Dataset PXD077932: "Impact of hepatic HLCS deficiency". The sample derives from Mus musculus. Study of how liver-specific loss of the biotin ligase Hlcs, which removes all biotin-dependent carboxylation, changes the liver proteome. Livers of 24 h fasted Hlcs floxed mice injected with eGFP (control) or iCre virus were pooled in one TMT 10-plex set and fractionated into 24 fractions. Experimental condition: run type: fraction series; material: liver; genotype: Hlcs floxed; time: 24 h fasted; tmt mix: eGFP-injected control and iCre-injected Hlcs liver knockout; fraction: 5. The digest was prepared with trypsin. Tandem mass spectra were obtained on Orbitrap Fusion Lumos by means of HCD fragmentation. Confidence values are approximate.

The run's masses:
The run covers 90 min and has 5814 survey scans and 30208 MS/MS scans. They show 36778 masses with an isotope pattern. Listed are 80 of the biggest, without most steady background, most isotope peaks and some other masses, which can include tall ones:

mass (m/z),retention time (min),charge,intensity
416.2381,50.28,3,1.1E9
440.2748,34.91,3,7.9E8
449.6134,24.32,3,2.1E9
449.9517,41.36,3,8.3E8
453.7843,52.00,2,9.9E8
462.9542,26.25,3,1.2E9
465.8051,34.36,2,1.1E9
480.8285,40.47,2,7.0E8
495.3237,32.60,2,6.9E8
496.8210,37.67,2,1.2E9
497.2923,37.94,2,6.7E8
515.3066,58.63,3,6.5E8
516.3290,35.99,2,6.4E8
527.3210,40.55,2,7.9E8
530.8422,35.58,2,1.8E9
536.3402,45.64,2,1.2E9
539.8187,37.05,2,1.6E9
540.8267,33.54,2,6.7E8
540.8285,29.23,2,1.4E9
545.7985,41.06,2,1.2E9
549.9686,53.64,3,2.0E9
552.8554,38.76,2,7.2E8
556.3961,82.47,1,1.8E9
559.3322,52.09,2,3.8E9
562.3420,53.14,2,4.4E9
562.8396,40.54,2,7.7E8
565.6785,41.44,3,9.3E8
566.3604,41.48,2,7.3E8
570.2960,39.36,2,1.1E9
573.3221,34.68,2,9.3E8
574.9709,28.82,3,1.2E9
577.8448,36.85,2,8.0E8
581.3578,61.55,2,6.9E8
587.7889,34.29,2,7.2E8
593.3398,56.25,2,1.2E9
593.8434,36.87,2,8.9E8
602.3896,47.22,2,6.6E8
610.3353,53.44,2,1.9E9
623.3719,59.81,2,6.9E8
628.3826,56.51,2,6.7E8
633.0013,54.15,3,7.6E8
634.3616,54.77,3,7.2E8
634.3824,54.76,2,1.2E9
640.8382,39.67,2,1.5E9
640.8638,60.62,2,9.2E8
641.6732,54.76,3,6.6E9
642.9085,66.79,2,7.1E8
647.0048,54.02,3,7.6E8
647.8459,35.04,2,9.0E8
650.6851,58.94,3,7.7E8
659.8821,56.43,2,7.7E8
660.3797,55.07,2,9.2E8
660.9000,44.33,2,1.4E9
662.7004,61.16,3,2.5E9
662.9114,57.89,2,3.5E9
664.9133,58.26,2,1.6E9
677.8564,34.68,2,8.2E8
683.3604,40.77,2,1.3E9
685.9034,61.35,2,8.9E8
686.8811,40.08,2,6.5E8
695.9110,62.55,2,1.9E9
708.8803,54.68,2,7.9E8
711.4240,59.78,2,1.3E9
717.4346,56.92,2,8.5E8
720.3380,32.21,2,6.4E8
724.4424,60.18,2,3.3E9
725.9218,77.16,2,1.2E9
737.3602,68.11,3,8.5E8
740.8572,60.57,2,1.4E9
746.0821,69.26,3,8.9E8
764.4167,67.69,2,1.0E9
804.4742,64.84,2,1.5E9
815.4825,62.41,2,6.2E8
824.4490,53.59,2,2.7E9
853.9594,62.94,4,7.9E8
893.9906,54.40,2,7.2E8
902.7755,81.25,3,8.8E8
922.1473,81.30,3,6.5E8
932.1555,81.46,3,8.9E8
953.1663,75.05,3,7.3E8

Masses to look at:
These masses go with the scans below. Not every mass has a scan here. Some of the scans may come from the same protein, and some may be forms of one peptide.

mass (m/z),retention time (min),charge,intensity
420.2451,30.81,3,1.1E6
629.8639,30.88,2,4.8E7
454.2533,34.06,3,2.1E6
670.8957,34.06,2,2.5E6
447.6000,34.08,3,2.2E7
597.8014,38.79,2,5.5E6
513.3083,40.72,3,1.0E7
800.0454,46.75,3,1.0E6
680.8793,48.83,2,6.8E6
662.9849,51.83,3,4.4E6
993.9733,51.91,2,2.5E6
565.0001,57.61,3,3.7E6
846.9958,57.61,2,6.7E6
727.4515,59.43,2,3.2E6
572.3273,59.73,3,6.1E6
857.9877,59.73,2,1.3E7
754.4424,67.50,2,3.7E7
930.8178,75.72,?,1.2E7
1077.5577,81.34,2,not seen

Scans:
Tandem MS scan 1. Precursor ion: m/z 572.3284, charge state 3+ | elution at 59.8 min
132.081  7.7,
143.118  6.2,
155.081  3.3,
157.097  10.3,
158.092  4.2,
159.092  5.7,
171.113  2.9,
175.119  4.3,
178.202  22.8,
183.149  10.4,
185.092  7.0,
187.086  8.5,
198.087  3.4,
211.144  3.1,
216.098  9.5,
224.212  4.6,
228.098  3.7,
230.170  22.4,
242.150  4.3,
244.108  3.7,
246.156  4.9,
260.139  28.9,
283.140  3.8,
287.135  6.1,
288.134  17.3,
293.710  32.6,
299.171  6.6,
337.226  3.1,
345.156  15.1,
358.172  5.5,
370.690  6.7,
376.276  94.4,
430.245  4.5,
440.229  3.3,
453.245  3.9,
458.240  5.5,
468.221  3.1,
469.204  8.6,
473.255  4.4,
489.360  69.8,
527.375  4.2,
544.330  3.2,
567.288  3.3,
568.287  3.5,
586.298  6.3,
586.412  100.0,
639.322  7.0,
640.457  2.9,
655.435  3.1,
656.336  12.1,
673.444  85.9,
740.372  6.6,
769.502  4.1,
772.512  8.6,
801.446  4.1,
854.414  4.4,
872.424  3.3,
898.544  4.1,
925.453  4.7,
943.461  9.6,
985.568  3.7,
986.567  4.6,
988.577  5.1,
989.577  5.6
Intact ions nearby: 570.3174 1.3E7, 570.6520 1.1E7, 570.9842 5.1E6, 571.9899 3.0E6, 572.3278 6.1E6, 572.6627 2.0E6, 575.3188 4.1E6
Fragment assignments:
376.276  y1 +K[TMT6plex]
489.360  y2 +L
586.412  y3 +P
293.710  y3^2
673.444  y4 +S
337.226  y4^2
772.512  y5 +V
288.134  b2 +TW
345.156  b3 +G
458.240  b4 +L
586.298  b5 +Q
872.424  b8 +ATN
943.461  b9 +A
655.435  y4-H2O
440.229  b4-H2O
568.287  b5-H2O
639.322  b6-H2O
740.372  b7-H2O
854.414  b8-H2O
925.453  b9-H2O
260.139  a2
430.245  a4
143.118  internal-GL-CO
157.097  internal-SP-CO
171.113  internal-GL
183.149  internal-PL-CO
185.092  internal-SP
198.087  internal-TN-H2O
211.144  internal-PL
216.098  internal-TN
242.150  internal-LQ
244.108  internal-WG
287.135  internal-ATN
299.171  internal-GLQ
358.172  internal-ATNA
159.092  W immonium
230.170  intact tag
Proposed sequence: TWGLQATNAVSPLK[TMT6plex]
Confidence: 0.99
Other contenders: none in contention

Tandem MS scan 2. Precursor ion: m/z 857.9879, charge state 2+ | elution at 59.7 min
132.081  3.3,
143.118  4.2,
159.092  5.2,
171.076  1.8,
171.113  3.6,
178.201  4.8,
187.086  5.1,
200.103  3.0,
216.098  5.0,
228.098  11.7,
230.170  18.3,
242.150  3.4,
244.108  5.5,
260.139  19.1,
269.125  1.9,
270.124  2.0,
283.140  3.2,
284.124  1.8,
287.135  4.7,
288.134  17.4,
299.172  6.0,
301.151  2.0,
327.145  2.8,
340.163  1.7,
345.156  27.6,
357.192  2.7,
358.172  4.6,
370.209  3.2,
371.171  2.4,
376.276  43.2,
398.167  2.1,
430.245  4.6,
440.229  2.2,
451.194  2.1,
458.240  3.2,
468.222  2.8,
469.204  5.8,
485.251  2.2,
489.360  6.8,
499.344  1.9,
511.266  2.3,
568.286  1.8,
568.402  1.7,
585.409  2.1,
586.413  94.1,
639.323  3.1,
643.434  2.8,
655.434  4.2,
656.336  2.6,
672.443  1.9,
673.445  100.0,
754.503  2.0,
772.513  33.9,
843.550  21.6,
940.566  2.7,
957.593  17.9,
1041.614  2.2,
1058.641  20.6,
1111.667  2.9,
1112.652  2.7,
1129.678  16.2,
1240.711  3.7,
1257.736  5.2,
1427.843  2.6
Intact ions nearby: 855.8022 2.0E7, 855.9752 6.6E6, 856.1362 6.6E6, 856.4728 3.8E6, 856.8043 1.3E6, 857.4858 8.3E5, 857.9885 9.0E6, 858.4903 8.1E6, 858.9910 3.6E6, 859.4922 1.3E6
The same neutral mass as scan 1, at another charge and at about the same time. Shared peaks include scan 1's b2, b3, b4, y1, y2, y3, y4 and y5.
Fragment assignments:
376.276  y1 +K[TMT6plex]
489.360  y2 +L
586.413  y3 +P
673.445  y4 +S
772.513  y5 +V
843.550  y6 +A
957.593  y7 +N
1058.641  y8 +T
1129.678  y9 +A
1257.736  y10 +Q
1427.843  y12 +GL
288.134  b2 +TW
345.156  b3 +G
458.240  b4 +L
568.402  y3-H2O
655.434  y4-H2O
754.503  y5-H2O
940.566  y7-NH3
1041.614  y8-NH3
1111.667  y9-H2O
1112.652  y9-NH3
1240.711  y10-NH3
270.124  b2-H2O
327.145  b3-H2O
440.229  b4-H2O
568.286  b5-H2O
639.323  b6-H2O
260.139  a2
430.245  a4
143.118  internal-GL-CO
171.113  internal-GL
200.103  internal-QA
216.098  internal-TN
242.150  internal-LQ
244.108  internal-WG
269.125  internal-ATN-H2O
283.140  internal-QAT-H2O
287.135  internal-ATN
299.172  internal-GLQ
301.151  internal-QAT
357.192  internal-WGL
358.172  internal-ATNA
370.209  internal-GLQA
485.251  internal-WGLQ
159.092  W immonium
230.170  intact tag
Proposed sequence: TWGLQATNAVSPLK[TMT6plex]
Confidence: 0.99
Other contenders: none in contention

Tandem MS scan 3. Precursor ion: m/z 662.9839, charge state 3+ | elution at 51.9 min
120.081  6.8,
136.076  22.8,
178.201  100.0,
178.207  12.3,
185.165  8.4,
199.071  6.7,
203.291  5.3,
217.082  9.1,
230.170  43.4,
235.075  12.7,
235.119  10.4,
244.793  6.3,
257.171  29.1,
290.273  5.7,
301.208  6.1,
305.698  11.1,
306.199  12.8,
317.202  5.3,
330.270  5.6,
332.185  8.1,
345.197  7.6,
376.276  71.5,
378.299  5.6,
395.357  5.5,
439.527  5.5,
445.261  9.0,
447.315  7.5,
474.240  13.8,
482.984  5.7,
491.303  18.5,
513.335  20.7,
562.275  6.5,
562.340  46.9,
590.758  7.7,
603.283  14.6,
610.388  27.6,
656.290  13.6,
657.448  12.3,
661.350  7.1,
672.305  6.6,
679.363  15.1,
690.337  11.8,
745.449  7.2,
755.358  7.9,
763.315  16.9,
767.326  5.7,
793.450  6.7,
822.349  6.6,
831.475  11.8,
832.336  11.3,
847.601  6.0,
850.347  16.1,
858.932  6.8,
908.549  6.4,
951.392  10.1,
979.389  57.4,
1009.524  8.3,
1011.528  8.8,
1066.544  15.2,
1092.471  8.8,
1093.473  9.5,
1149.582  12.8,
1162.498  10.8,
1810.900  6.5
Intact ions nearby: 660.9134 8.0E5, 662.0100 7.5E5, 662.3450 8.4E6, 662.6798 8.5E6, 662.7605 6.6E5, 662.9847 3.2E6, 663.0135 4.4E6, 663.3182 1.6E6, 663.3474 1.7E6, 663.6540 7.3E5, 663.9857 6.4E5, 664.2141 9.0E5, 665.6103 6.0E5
Fragment assignments:
376.276  y1 +K[TMT6plex]
491.303  y2 +D
562.340  y3 +A
345.197  b1 +[TMT6plex]-D
474.240  b2 +E
603.283  b3 +E
763.315  b4 +C[Carbamidomethyl]
850.347  b5 +S
979.389  b6 +E
1092.471  b7 +L
831.475  y6-CH4SO
832.336  b5-H2O
317.202  a1
822.349  a5
951.392  a6
230.170  intact tag
1093.473  b7 M+1
Proposed sequence: [TMT6plex]-DEEC[Carbamidomethyl]SELSM[Oxidation]VADK[TMT6plex]
Confidence: 0.99
Other contenders: none in contention

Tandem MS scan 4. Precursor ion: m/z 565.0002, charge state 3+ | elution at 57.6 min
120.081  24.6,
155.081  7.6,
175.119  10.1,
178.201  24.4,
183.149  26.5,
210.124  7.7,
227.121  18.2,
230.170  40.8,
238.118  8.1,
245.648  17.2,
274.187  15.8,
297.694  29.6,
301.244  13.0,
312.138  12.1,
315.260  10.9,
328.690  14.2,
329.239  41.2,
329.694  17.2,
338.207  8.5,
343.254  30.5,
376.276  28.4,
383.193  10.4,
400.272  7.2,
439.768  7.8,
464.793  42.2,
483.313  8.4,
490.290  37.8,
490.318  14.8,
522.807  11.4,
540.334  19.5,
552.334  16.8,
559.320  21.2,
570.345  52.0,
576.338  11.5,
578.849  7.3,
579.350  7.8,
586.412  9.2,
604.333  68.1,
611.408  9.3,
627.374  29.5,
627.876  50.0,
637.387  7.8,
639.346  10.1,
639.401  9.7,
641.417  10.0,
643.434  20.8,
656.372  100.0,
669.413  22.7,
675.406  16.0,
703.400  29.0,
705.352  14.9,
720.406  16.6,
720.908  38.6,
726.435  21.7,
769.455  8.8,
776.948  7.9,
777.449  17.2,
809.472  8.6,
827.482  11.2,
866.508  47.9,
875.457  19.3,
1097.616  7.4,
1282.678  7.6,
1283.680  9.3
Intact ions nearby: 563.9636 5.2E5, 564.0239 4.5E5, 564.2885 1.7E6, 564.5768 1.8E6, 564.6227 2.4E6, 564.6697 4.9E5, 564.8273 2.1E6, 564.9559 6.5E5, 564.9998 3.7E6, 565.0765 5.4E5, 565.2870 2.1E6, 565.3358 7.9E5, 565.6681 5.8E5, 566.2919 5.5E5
Fragment assignments:
175.119  y1 +R
274.187  y2 +V
559.320  y5 +GVE
656.372  y6 +P
328.690  y6^2
769.455  y7 +L
866.508  y8 +P
329.239  b1 +[TMT6plex]-V
483.313  b3 +PG
570.345  b4 +S
669.413  b5 +V
726.435  b6 +G
827.482  b7 +T
639.346  y6-NH3
552.334  b4-H2O
809.472  b7-H2O
301.244  a1
641.417  a5
383.193  internal-PGVE
230.170  intact tag
Proposed sequence: [TMT6plex]-VPGSVGTPLPGVEVR
Confidence: 0.99
Other contenders: none in contention
Probably mixed in: [TMT6plex]-IM[Oxidation]NVIGEPIDERGPIK[TMT6plex] (4+, m/z 564.58): y1 376.276, b2 490.290, y3 586.412, b3 604.333, y4 643.434, b4 703.400

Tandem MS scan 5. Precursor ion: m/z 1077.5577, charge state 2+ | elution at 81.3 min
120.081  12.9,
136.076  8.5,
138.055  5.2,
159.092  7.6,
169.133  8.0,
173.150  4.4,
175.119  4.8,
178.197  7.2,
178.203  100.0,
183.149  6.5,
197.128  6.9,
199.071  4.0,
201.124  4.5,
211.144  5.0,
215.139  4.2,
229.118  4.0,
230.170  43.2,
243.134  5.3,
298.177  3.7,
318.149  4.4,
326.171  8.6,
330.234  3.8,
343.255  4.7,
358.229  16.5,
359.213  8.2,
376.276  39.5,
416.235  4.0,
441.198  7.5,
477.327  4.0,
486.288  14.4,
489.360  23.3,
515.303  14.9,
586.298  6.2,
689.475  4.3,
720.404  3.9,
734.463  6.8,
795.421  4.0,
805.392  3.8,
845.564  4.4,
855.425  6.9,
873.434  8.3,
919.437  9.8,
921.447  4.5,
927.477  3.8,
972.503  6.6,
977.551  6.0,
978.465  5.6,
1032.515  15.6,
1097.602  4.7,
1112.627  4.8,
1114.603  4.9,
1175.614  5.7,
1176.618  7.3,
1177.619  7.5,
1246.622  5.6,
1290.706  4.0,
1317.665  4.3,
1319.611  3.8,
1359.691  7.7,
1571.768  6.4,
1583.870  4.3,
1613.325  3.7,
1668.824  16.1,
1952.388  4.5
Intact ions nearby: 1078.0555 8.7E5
Fragment assignments:
175.119  y1 +R
586.298  y4 +YFT
1032.515  y8
1359.691  y11 +LVD
1571.768  y13 +PD
1668.824  y14 +P
358.229  b1 +[TMT6plex]-Q
486.288  b2 +Q
795.421  b5 +PPD
330.234  a1
326.171  internal-PDL
120.081  F immonium
136.076  Y immonium
230.170  intact tag
Proposed sequence: [TMT6plex]-QQPPDLVDFAVEYFTR
Confidence: 0.99
Other contenders: none in contention

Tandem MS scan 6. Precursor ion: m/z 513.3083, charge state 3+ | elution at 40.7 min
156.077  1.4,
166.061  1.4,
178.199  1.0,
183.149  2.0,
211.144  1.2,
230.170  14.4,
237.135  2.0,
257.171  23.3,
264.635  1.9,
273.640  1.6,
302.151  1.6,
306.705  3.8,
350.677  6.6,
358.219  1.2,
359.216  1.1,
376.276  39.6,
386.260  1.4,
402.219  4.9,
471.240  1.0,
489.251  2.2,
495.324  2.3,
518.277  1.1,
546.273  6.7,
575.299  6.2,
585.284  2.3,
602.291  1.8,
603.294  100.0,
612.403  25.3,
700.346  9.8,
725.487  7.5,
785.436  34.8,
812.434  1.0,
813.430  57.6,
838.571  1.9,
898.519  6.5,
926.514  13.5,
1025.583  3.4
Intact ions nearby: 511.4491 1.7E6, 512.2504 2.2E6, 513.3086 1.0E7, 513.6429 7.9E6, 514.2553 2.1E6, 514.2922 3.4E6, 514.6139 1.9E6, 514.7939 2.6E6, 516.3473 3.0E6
Fragment assignments:
376.276  y1 +K[TMT6plex]
257.171  y2^2 +H
612.403  y3 +V
306.705  y3^2
725.487  y4 +I
838.571  y5 +L
402.219  b2 +[TMT6plex]-GD
489.251  b3 +S
546.273  b4 +G
603.294  b5 +G
700.346  b6 +P
813.430  b7 +L
926.514  b8 +I
1025.583  b9 +V
495.324  y2-H2O
471.240  b3-H2O
585.284  b5-H2O
518.277  a4
575.299  a5
785.436  a7
898.519  a8
183.149  internal-PL-CO
211.144  internal-PL
237.135  internal-VH
230.170  intact tag
Proposed sequence: [TMT6plex]-GDSGGPLIVHK[TMT6plex]
Confidence: 0.99
Other contenders: none in contention

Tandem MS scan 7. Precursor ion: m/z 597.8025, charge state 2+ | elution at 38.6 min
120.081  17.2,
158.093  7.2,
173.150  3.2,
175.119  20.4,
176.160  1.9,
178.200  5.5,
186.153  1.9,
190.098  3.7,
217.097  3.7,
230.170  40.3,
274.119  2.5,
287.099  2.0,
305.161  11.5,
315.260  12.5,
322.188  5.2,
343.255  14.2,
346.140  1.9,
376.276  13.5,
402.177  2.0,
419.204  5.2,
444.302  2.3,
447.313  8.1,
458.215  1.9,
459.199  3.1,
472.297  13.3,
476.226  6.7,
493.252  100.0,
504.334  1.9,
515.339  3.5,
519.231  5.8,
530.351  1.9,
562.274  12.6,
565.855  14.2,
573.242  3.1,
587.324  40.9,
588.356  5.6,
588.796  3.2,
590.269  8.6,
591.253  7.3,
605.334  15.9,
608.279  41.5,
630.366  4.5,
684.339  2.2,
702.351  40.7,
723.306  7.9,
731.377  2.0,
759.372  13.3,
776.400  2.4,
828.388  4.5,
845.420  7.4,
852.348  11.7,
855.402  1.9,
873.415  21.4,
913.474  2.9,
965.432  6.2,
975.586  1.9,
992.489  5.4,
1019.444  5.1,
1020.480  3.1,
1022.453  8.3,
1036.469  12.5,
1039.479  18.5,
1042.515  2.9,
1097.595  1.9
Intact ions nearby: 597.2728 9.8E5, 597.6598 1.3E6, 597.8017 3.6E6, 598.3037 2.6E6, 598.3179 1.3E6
Fragment assignments:
175.119  y1 +R
322.188  y2 +F
493.252  y4 +GN
608.279  y5 +N[Deamidated]
723.306  y6 +D
852.348  y7 +E
343.255  b1 +[TMT6plex]-I
472.297  b2 +E
587.324  b3 +D
702.351  b4 +N[Deamidated]
759.372  b5 +G
873.415  b6 +N
1020.480  b7 +F
158.093  y1-NH3
305.161  y2-NH3
419.204  y3-NH3
476.226  y4-NH3
591.253  y5-NH3
684.339  b4-H2O
855.402  b6-H2O
315.260  a1
444.302  a2
731.377  a5
845.420  a6
992.489  a7
588.796  parent-H2O^2
287.099  internal-N[Deamidated]GN
120.081  F immonium
230.170  intact tag
Proposed sequence: [TMT6plex]-IEDN[Deamidated]GNFR
Confidence: 0.99
Other contenders: none in contention

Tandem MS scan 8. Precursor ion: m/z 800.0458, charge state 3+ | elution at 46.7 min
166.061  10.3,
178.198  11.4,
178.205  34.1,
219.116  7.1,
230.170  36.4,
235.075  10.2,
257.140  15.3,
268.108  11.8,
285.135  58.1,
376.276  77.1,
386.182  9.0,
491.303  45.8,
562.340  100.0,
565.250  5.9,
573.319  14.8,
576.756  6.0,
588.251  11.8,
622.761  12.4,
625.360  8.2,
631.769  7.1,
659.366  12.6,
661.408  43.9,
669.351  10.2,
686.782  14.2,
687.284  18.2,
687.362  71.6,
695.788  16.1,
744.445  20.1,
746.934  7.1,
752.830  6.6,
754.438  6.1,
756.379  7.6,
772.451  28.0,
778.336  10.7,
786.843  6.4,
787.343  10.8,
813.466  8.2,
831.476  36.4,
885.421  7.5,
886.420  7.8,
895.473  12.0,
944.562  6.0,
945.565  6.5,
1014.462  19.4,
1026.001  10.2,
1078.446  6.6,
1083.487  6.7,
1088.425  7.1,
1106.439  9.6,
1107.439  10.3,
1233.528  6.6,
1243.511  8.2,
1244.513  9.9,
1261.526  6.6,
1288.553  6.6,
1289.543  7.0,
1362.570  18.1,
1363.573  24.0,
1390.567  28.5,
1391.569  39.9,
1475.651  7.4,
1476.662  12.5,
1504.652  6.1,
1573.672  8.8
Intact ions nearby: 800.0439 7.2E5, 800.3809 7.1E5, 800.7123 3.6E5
Compared with scan 3, this peptide measures about 411.19 Da heavier. The peaks in common include scan 3's y1, y2 and y3. Moved by the same mass: that scan's b1 to 756.379 (b6 here), b2 to 885.421 (b7 here), b3 to 1014.462 (b8 here), b5 to 1261.526 (b10 here), b6 to 1390.567 (b11 here).
Fragment assignments:
376.276  y1 +K[TMT6plex]
491.303  y2 +D
562.340  y3 +A
661.408  y4 +V
895.473  y6 +SM[Oxidation]
285.135  b2 +FH
386.182  b3 +T
756.379  b6 +VRD
885.421  b7 +E
1014.462  b8 +E
1261.526  b10 +C[Carbamidomethyl]S
1390.567  b11 +E
695.788  b11^2
744.445  y5-CH4SO
831.476  y6-CH4SO
944.562  y7-CH4SO
1243.511  b10-H2O
686.782  b11-H2O^2
1573.672  b13-NH3
786.843  b13-H2O^2
257.140  a2
1233.528  a10
1362.570  a11
235.075  internal-SM[Oxidation]
230.170  intact tag
687.284  b11-H2O^2 M+1
787.343  b13-H2O^2 M+1
886.420  b7 M+1
945.565  y7-CH4SO M+1
1244.513  b10-H2O M+1
1363.573  a11 M+1
1391.569  b11 M+1
Proposed sequence: FHTVRDEEC[Carbamidomethyl]SELSM[Oxidation]VADK[TMT6plex]
Confidence: 0.99
Other contenders: none in contention

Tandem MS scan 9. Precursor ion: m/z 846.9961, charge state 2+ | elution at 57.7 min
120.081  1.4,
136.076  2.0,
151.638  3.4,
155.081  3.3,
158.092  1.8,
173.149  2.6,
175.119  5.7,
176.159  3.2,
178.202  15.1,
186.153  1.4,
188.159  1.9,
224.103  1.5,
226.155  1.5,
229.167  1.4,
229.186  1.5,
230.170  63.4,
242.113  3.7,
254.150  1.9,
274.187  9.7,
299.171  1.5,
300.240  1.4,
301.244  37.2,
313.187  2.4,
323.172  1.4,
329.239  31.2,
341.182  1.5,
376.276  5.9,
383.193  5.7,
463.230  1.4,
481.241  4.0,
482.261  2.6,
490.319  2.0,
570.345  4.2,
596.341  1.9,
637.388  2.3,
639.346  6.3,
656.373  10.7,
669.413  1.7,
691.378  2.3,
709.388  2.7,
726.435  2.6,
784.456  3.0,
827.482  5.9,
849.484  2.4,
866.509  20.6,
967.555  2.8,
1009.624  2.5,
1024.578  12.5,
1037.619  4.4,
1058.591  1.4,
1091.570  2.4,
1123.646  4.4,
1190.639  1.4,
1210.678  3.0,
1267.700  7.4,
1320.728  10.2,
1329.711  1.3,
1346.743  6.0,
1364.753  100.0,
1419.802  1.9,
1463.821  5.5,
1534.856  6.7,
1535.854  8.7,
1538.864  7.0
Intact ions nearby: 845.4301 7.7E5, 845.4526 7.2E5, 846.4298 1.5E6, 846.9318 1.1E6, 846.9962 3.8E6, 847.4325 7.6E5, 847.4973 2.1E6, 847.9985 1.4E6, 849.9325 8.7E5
Same neutral mass as scan 4, at another charge and at about the same time. Shared peaks include that scan's b4, b5, b6, b7, y1, y2, y6 and y8.
Fragment assignments:
175.119  y1 +R
274.187  y2 +V
656.373  y6
866.509  y8 +PL
967.555  y9 +T
1024.578  y10 +G
1123.646  y11 +V
1210.678  y12 +S
1267.700  y13 +G
1364.753  y14 +P
329.239  b1 +[TMT6plex]-V
570.345  b4 +PGS
669.413  b5 +V
726.435  b6 +G
827.482  b7 +T
1037.619  b9 +PL
1419.802  b13
158.092  y1-NH3
639.346  y6-NH3
849.484  y8-NH3
1346.743  y14-H2O
301.244  a1
1009.624  a9
155.081  internal-PG
224.103  internal-PGS-H2O
242.113  internal-PGS
254.150  internal-PGV
341.182  internal-PGSV
383.193  internal-PGVE
482.261  internal-PGVEV
230.170  intact tag
Proposed sequence: [TMT6plex]-VPGSVGTPLPGVEVR
Confidence: 0.99
Other contenders: none in contention

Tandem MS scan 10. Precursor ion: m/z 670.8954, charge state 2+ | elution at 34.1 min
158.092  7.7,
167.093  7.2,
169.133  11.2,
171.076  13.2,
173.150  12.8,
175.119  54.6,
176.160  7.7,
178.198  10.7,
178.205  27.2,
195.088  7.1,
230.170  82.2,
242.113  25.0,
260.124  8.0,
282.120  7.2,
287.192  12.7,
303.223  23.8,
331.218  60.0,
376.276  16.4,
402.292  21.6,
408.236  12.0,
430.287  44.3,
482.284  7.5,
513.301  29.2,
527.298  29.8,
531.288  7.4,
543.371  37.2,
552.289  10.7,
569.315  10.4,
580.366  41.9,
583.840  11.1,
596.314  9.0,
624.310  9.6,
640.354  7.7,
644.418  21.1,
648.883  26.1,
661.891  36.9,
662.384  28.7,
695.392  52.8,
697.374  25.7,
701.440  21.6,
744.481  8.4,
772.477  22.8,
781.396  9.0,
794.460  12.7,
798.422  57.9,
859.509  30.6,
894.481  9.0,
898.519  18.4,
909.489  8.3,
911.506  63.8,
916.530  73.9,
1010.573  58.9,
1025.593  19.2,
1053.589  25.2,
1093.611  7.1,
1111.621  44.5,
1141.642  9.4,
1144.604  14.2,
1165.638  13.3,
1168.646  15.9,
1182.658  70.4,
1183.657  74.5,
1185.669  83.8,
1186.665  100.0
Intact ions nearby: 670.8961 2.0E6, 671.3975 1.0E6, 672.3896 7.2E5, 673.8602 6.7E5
Fragment assignments:
175.119  y1 +R
482.284  y4 +GHL
569.315  y5 +S
640.354  y6 +A
697.374  y7 +G
798.422  y8 +T
911.506  y9 +L
1010.573  y10 +V
331.218  b1 +[TMT6plex]-T
430.287  b2 +V
543.371  b3 +L
644.418  b4 +T
701.440  b5 +G
772.477  b6 +A
859.509  b7 +S
916.530  b8 +G
1053.589  b9 +H
527.298  b9^2
583.840  b10^2 +L
158.092  y1-NH3
408.236  y3-NH3
552.289  y5-NH3
781.396  y8-NH3
894.481  y9-NH3
898.519  b8-H2O
303.223  a1
402.292  a2
744.481  a6
1025.593  a9
661.891  parent-H2O^2
662.384  parent-NH3^2
167.093  internal-GH-CO
195.088  internal-GH
282.120  internal-SGH
230.170  intact tag
Proposed sequence: [TMT6plex]-TVLTGASGHLR
Confidence: 0.99
Other contenders: none in contention

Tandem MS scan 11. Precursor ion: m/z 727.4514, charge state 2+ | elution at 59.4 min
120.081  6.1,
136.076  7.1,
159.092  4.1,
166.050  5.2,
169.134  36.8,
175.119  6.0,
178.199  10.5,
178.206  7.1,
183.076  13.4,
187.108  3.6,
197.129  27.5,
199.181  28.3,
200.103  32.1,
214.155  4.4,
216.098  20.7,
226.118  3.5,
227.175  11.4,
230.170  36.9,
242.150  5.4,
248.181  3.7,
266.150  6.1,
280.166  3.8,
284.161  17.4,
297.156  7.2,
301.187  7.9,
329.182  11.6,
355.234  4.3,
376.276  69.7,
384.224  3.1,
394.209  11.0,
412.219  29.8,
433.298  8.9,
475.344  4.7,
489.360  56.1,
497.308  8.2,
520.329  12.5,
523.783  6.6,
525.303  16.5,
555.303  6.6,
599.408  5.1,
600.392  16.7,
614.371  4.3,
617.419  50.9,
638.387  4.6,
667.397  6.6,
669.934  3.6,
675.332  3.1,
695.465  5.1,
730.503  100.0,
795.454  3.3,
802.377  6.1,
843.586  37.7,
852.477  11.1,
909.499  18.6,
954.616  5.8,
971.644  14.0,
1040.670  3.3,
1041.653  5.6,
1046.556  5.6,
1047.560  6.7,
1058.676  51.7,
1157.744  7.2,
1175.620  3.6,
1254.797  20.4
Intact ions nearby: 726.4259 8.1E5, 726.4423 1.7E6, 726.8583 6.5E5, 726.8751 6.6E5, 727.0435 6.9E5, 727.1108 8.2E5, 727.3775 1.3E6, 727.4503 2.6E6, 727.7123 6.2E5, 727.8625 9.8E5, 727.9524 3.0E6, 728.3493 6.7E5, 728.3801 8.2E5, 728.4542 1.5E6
Fragment assignments:
376.276  y1 +K[TMT6plex]
489.360  y2 +L
617.419  y3 +Q
730.503  y4 +L
843.586  y5 +I
971.644  y6 +Q
1058.676  y7 +S
1157.744  y8 +V
1254.797  y9 +P
200.103  b2 +AQ
297.156  b3 +P
599.408  y3-H2O
600.392  y3-NH3
954.616  y6-NH3
1040.670  y7-H2O
1041.653  y7-NH3
183.076  b2-NH3
169.134  internal-PV-CO
187.108  internal-VS
197.129  internal-PV
199.181  internal-IL-CO
214.155  internal-QI-CO
216.098  internal-SQ
226.118  internal-QP
227.175  internal-IL
242.150  internal-QI
266.150  internal-PVS-H2O
284.161  internal-PVS
329.182  internal-SQI
355.234  internal-QIL
412.219  internal-QPVS
525.303  internal-PVSQI
638.387  internal-PVSQIL
230.170  intact tag
Proposed sequence: AQPVSQILQLK[TMT6plex]
Confidence: 0.99
Other contenders: none in contention

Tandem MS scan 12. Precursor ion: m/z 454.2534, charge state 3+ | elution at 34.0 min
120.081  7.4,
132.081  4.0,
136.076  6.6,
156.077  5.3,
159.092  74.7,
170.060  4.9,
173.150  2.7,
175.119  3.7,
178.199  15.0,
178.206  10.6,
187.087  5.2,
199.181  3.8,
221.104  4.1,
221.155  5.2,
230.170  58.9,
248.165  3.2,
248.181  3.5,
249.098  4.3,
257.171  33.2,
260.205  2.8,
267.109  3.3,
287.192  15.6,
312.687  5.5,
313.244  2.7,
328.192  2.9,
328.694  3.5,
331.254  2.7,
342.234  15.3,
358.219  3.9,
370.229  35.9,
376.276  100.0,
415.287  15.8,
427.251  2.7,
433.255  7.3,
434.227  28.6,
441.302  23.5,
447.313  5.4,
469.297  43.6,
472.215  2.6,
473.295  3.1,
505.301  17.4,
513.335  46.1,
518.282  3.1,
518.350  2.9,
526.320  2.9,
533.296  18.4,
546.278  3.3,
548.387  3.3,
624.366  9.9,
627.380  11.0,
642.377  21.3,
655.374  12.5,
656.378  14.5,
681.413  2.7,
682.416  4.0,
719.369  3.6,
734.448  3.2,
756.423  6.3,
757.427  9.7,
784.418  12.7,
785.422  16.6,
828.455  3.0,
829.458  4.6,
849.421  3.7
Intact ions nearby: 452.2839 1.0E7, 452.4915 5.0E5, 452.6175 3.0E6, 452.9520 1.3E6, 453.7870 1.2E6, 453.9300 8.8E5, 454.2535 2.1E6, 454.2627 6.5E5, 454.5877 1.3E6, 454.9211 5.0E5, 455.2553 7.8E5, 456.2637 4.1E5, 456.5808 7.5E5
Fragment assignments:
376.276  y1 +K[TMT6plex]
513.335  y2 +H
257.171  y2^2
642.377  y3 +E
828.455  y4 +W
287.192  b1 +[TMT6plex]-G
434.227  b2 +M[Oxidation]
533.296  b3 +V
719.369  b4 +W
624.366  y3-H2O
312.687  y3-H2O^2
370.229  b2-CH4SO
469.297  b3-CH4SO
655.374  b4-CH4SO
784.418  b5-CH4SO
505.301  a3
249.098  internal-EH-H2O
267.109  internal-EH
159.092  W immonium
230.170  intact tag
Proposed sequence: [TMT6plex]-GM[Oxidation]VWEHK[TMT6plex]
Confidence: 0.99
Other contenders: none in contention

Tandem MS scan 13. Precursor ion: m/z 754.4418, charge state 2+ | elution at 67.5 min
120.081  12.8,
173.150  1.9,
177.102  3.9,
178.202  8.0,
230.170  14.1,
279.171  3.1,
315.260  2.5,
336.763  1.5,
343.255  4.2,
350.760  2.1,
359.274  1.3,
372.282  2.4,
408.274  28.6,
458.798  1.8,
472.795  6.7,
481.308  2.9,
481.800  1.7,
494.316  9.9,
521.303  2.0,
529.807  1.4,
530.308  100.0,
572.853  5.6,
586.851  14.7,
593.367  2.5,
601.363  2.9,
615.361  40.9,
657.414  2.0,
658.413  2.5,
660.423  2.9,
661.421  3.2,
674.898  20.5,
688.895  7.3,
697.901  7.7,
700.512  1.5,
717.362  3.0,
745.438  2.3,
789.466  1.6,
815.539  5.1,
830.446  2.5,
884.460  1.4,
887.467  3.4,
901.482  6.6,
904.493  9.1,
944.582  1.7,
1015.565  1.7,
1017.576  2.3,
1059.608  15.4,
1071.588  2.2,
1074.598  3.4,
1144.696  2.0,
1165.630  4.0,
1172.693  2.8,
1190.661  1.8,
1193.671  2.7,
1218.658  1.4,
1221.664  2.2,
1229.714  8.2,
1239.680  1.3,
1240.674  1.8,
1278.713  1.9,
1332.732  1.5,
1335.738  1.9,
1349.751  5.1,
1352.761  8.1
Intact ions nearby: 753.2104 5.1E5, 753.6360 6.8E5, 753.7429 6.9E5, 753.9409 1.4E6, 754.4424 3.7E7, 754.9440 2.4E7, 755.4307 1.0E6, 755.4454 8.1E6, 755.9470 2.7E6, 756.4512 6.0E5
Fragment assignments:
279.171  y2 +FL
1165.630  y8
343.255  b1 +[TMT6plex]-L
700.512  b2 +K[TMT6plex]
815.539  b3 +D
944.582  b4 +E
472.795  b4^2
1059.608  b5 +D
530.308  b5^2
1172.693  b6 +L
586.851  b6^2
1229.714  b7 +G
615.361  b7^2
688.895  b8^2 +F
521.303  b5-H2O^2
315.260  a1
1144.696  a6
745.438  parent-H2O^2
717.362  internal-K[TMT6plex]DED
120.081  F immonium
230.170  intact tag
Proposed sequence: [TMT6plex]-LK[TMT6plex]DEDLGFL
Confidence: 0.99
Other contenders: none in contention

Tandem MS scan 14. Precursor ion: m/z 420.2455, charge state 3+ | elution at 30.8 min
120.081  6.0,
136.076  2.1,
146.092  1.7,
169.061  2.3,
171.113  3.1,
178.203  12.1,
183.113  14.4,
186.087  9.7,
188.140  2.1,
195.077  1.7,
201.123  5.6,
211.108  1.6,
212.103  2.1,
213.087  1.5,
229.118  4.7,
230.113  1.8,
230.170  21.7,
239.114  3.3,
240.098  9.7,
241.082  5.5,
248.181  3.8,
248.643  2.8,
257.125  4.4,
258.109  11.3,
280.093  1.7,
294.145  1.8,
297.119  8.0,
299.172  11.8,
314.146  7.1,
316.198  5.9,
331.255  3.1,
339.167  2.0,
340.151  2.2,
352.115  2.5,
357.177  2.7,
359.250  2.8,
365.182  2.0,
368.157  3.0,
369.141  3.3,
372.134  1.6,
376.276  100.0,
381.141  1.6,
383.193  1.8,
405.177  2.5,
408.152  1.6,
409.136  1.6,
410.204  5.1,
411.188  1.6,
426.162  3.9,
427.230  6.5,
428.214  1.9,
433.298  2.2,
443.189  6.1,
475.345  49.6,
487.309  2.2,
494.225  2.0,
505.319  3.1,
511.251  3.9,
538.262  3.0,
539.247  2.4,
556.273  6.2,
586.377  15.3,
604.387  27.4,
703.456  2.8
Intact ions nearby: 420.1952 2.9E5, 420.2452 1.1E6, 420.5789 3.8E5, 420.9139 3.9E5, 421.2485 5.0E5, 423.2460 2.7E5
Fragment assignments:
376.276  y1 +K[TMT6plex]
475.345  y2 +V
604.387  y3 +E
703.456  y4 +V
171.113  b2 +IG
299.172  b3 +Q
427.230  b4 +Q
556.273  b5 +E
359.250  y1-NH3
586.377  y3-H2O
410.204  b4-NH3
538.262  b5-H2O
539.247  b5-NH3
186.087  internal-GQ
201.123  internal-EV-CO
211.108  internal-EV-H2O
229.118  internal-EV
230.113  internal-QE-CO
240.098  internal-QE-H2O
257.125  internal-QQ
258.109  internal-QE
314.146  internal-GQQ
339.167  internal-QEV-H2O
357.177  internal-QEV
443.189  internal-GQQE
230.170  intact tag
Proposed sequence: IGQQEVEVK[TMT6plex]
Confidence: 0.99
Other contenders: none in contention

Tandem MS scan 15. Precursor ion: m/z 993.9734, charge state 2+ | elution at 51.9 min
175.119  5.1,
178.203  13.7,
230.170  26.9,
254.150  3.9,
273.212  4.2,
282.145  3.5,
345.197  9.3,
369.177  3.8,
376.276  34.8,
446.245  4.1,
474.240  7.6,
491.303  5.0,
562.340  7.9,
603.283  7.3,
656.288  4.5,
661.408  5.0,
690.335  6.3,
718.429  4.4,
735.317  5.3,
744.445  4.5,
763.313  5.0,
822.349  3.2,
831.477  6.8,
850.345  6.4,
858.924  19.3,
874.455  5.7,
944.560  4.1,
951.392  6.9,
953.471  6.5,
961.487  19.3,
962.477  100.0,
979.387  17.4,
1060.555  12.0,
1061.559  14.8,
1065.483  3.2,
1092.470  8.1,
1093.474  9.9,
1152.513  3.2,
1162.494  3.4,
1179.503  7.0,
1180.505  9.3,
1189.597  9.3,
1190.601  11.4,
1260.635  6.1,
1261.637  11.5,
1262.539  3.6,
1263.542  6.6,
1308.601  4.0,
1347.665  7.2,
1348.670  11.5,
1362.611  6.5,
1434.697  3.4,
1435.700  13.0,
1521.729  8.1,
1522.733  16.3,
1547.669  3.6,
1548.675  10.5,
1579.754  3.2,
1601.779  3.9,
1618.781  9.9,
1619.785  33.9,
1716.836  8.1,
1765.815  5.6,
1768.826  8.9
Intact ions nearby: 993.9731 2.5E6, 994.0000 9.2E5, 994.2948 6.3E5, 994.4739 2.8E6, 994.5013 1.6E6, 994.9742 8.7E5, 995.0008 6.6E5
Same neutral mass as scan 3, at another charge and at about the same time. Shared peaks include scan 3's b3, b4, b5, b6, b7, y1, y2 and y3.
Fragment assignments:
376.276  y1 +K[TMT6plex]
491.303  y2 +D
562.340  y3 +A
661.408  y4 +V
345.197  b1 +[TMT6plex]-D
474.240  b2 +E
603.283  b3 +E
763.313  b4 +C[Carbamidomethyl]
850.345  b5 +S
979.387  b6 +E
1092.470  b7 +L
1179.503  b8 +S
744.445  y5-CH4SO
831.477  y6-CH4SO
944.560  y7-CH4SO
1262.539  b9-CH4SO
1547.669  b12-CH4SO
446.245  a2
735.317  a4
822.349  a5
951.392  a6
230.170  intact tag
1093.474  b7 M+1
1180.505  b8 M+1
Proposed sequence: [TMT6plex]-DEEC[Carbamidomethyl]SELSM[Oxidation]VADK[TMT6plex]
Confidence: 0.99
Other contenders: none in contention

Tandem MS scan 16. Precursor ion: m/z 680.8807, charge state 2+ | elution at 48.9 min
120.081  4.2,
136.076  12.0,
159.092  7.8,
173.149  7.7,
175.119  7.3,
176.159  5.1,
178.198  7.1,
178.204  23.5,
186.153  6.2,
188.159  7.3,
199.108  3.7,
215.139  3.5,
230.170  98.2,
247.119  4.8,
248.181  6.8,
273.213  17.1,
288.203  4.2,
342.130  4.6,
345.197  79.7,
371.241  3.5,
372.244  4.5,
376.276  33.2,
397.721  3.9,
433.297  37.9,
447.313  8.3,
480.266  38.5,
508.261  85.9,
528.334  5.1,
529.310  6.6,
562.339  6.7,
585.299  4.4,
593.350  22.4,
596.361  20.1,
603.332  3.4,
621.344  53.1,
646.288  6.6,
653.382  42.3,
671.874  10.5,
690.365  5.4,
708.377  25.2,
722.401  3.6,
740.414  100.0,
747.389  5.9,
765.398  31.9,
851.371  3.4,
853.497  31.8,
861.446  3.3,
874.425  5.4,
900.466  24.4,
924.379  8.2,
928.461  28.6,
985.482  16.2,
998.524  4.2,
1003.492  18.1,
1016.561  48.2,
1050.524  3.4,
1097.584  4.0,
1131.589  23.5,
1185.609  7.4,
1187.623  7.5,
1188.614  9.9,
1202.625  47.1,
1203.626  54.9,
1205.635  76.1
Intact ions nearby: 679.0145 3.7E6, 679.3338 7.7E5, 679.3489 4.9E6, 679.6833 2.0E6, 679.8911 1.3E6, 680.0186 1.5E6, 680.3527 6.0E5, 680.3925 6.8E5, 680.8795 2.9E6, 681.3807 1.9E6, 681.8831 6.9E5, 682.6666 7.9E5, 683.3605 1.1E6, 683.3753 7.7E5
Fragment assignments:
376.276  y1 +K[TMT6plex]
433.297  y2 +G
596.361  y3 +Y
653.382  y4 +G
740.414  y5 +S
853.497  y6 +I
1016.561  y7 +Y
345.197  b1 +[TMT6plex]-D
508.261  b2 +Y
621.344  b3 +I
708.377  b4 +S
765.398  b5 +G
928.461  b6 +Y
985.482  b7 +G
722.401  y5-H2O
603.332  b3-H2O
690.365  b4-H2O
747.389  b5-H2O
480.266  a2
593.350  a3
900.466  a6
671.874  parent-H2O^2
136.076  Y immonium
230.170  intact tag
Proposed sequence: [TMT6plex]-DYISGYGK[TMT6plex]
Confidence: 0.99
Other contenders: none in contention

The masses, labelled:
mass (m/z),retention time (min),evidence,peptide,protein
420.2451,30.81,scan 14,IGQQEVEVK[TMT6plex],C3
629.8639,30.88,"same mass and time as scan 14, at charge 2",IGQQEVEVK[TMT6plex],C3
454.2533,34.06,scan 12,[TMT6plex]-GM[Oxidation]VWEHK[TMT6plex],Cfb
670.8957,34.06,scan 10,[TMT6plex]-TVLTGASGHLR,C3
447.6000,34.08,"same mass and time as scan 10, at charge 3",[TMT6plex]-TVLTGASGHLR,C3
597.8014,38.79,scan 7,[TMT6plex]-IEDN[Deamidated]GNFR,Mup11 (or a close relative)
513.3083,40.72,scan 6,[TMT6plex]-GDSGGPLIVHK[TMT6plex],Cfb
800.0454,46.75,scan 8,FHTVRDEEC[Carbamidomethyl]SELSM[Oxidation]VADK[TMT6plex],Mup11 (or a close relative)
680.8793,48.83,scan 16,[TMT6plex]-DYISGYGK[TMT6plex],Enpp3
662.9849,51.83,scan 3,[TMT6plex]-DEEC[Carbamidomethyl]SELSM[Oxidation]VADK[TMT6plex],Mup11 (or a close relative)
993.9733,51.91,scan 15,[TMT6plex]-DEEC[Carbamidomethyl]SELSM[Oxidation]VADK[TMT6plex],Mup11 (or a close relative)
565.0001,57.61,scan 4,[TMT6plex]-VPGSVGTPLPGVEVR,Acsf3
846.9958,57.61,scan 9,[TMT6plex]-VPGSVGTPLPGVEVR,Acsf3
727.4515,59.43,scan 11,AQPVSQILQLK[TMT6plex],Enpp3
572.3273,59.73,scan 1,TWGLQATNAVSPLK[TMT6plex],Coq6
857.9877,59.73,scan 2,TWGLQATNAVSPLK[TMT6plex],Coq6
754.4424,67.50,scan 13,[TMT6plex]-LK[TMT6plex]DEDLGFL,Cfb
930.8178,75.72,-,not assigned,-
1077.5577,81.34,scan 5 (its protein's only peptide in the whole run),[TMT6plex]-QQPPDLVDFAVEYFTR,Prkar2a (rests on one peptide)

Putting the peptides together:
- Scans 3, 7, 8 and 15: 3 peptides of Major urinary protein 11 (Mup11, P04938). These scans cover residues 51-58 and 75-92 of its 181 residues. Each could also come from a close relative.
- Scans 6, 12 and 13: 3 peptides of Complement factor B (Cfb, P04186). These scans cover residues 476-482, 694-704 and 753-761 of its 761 residues.
- Scans 10 and 14: 2 peptides of Complement C3 (C3, P01027). These scans cover residues 75-85 and 905-913 of its 1663 residues.
- Scans 11 and 16: 2 peptides of Ectonucleotide pyrophosphatase/phosphodiesterase family member 3 (Enpp3, Q6DYE8). These scans cover residues 629-636 and 854-864 of its 874 residues.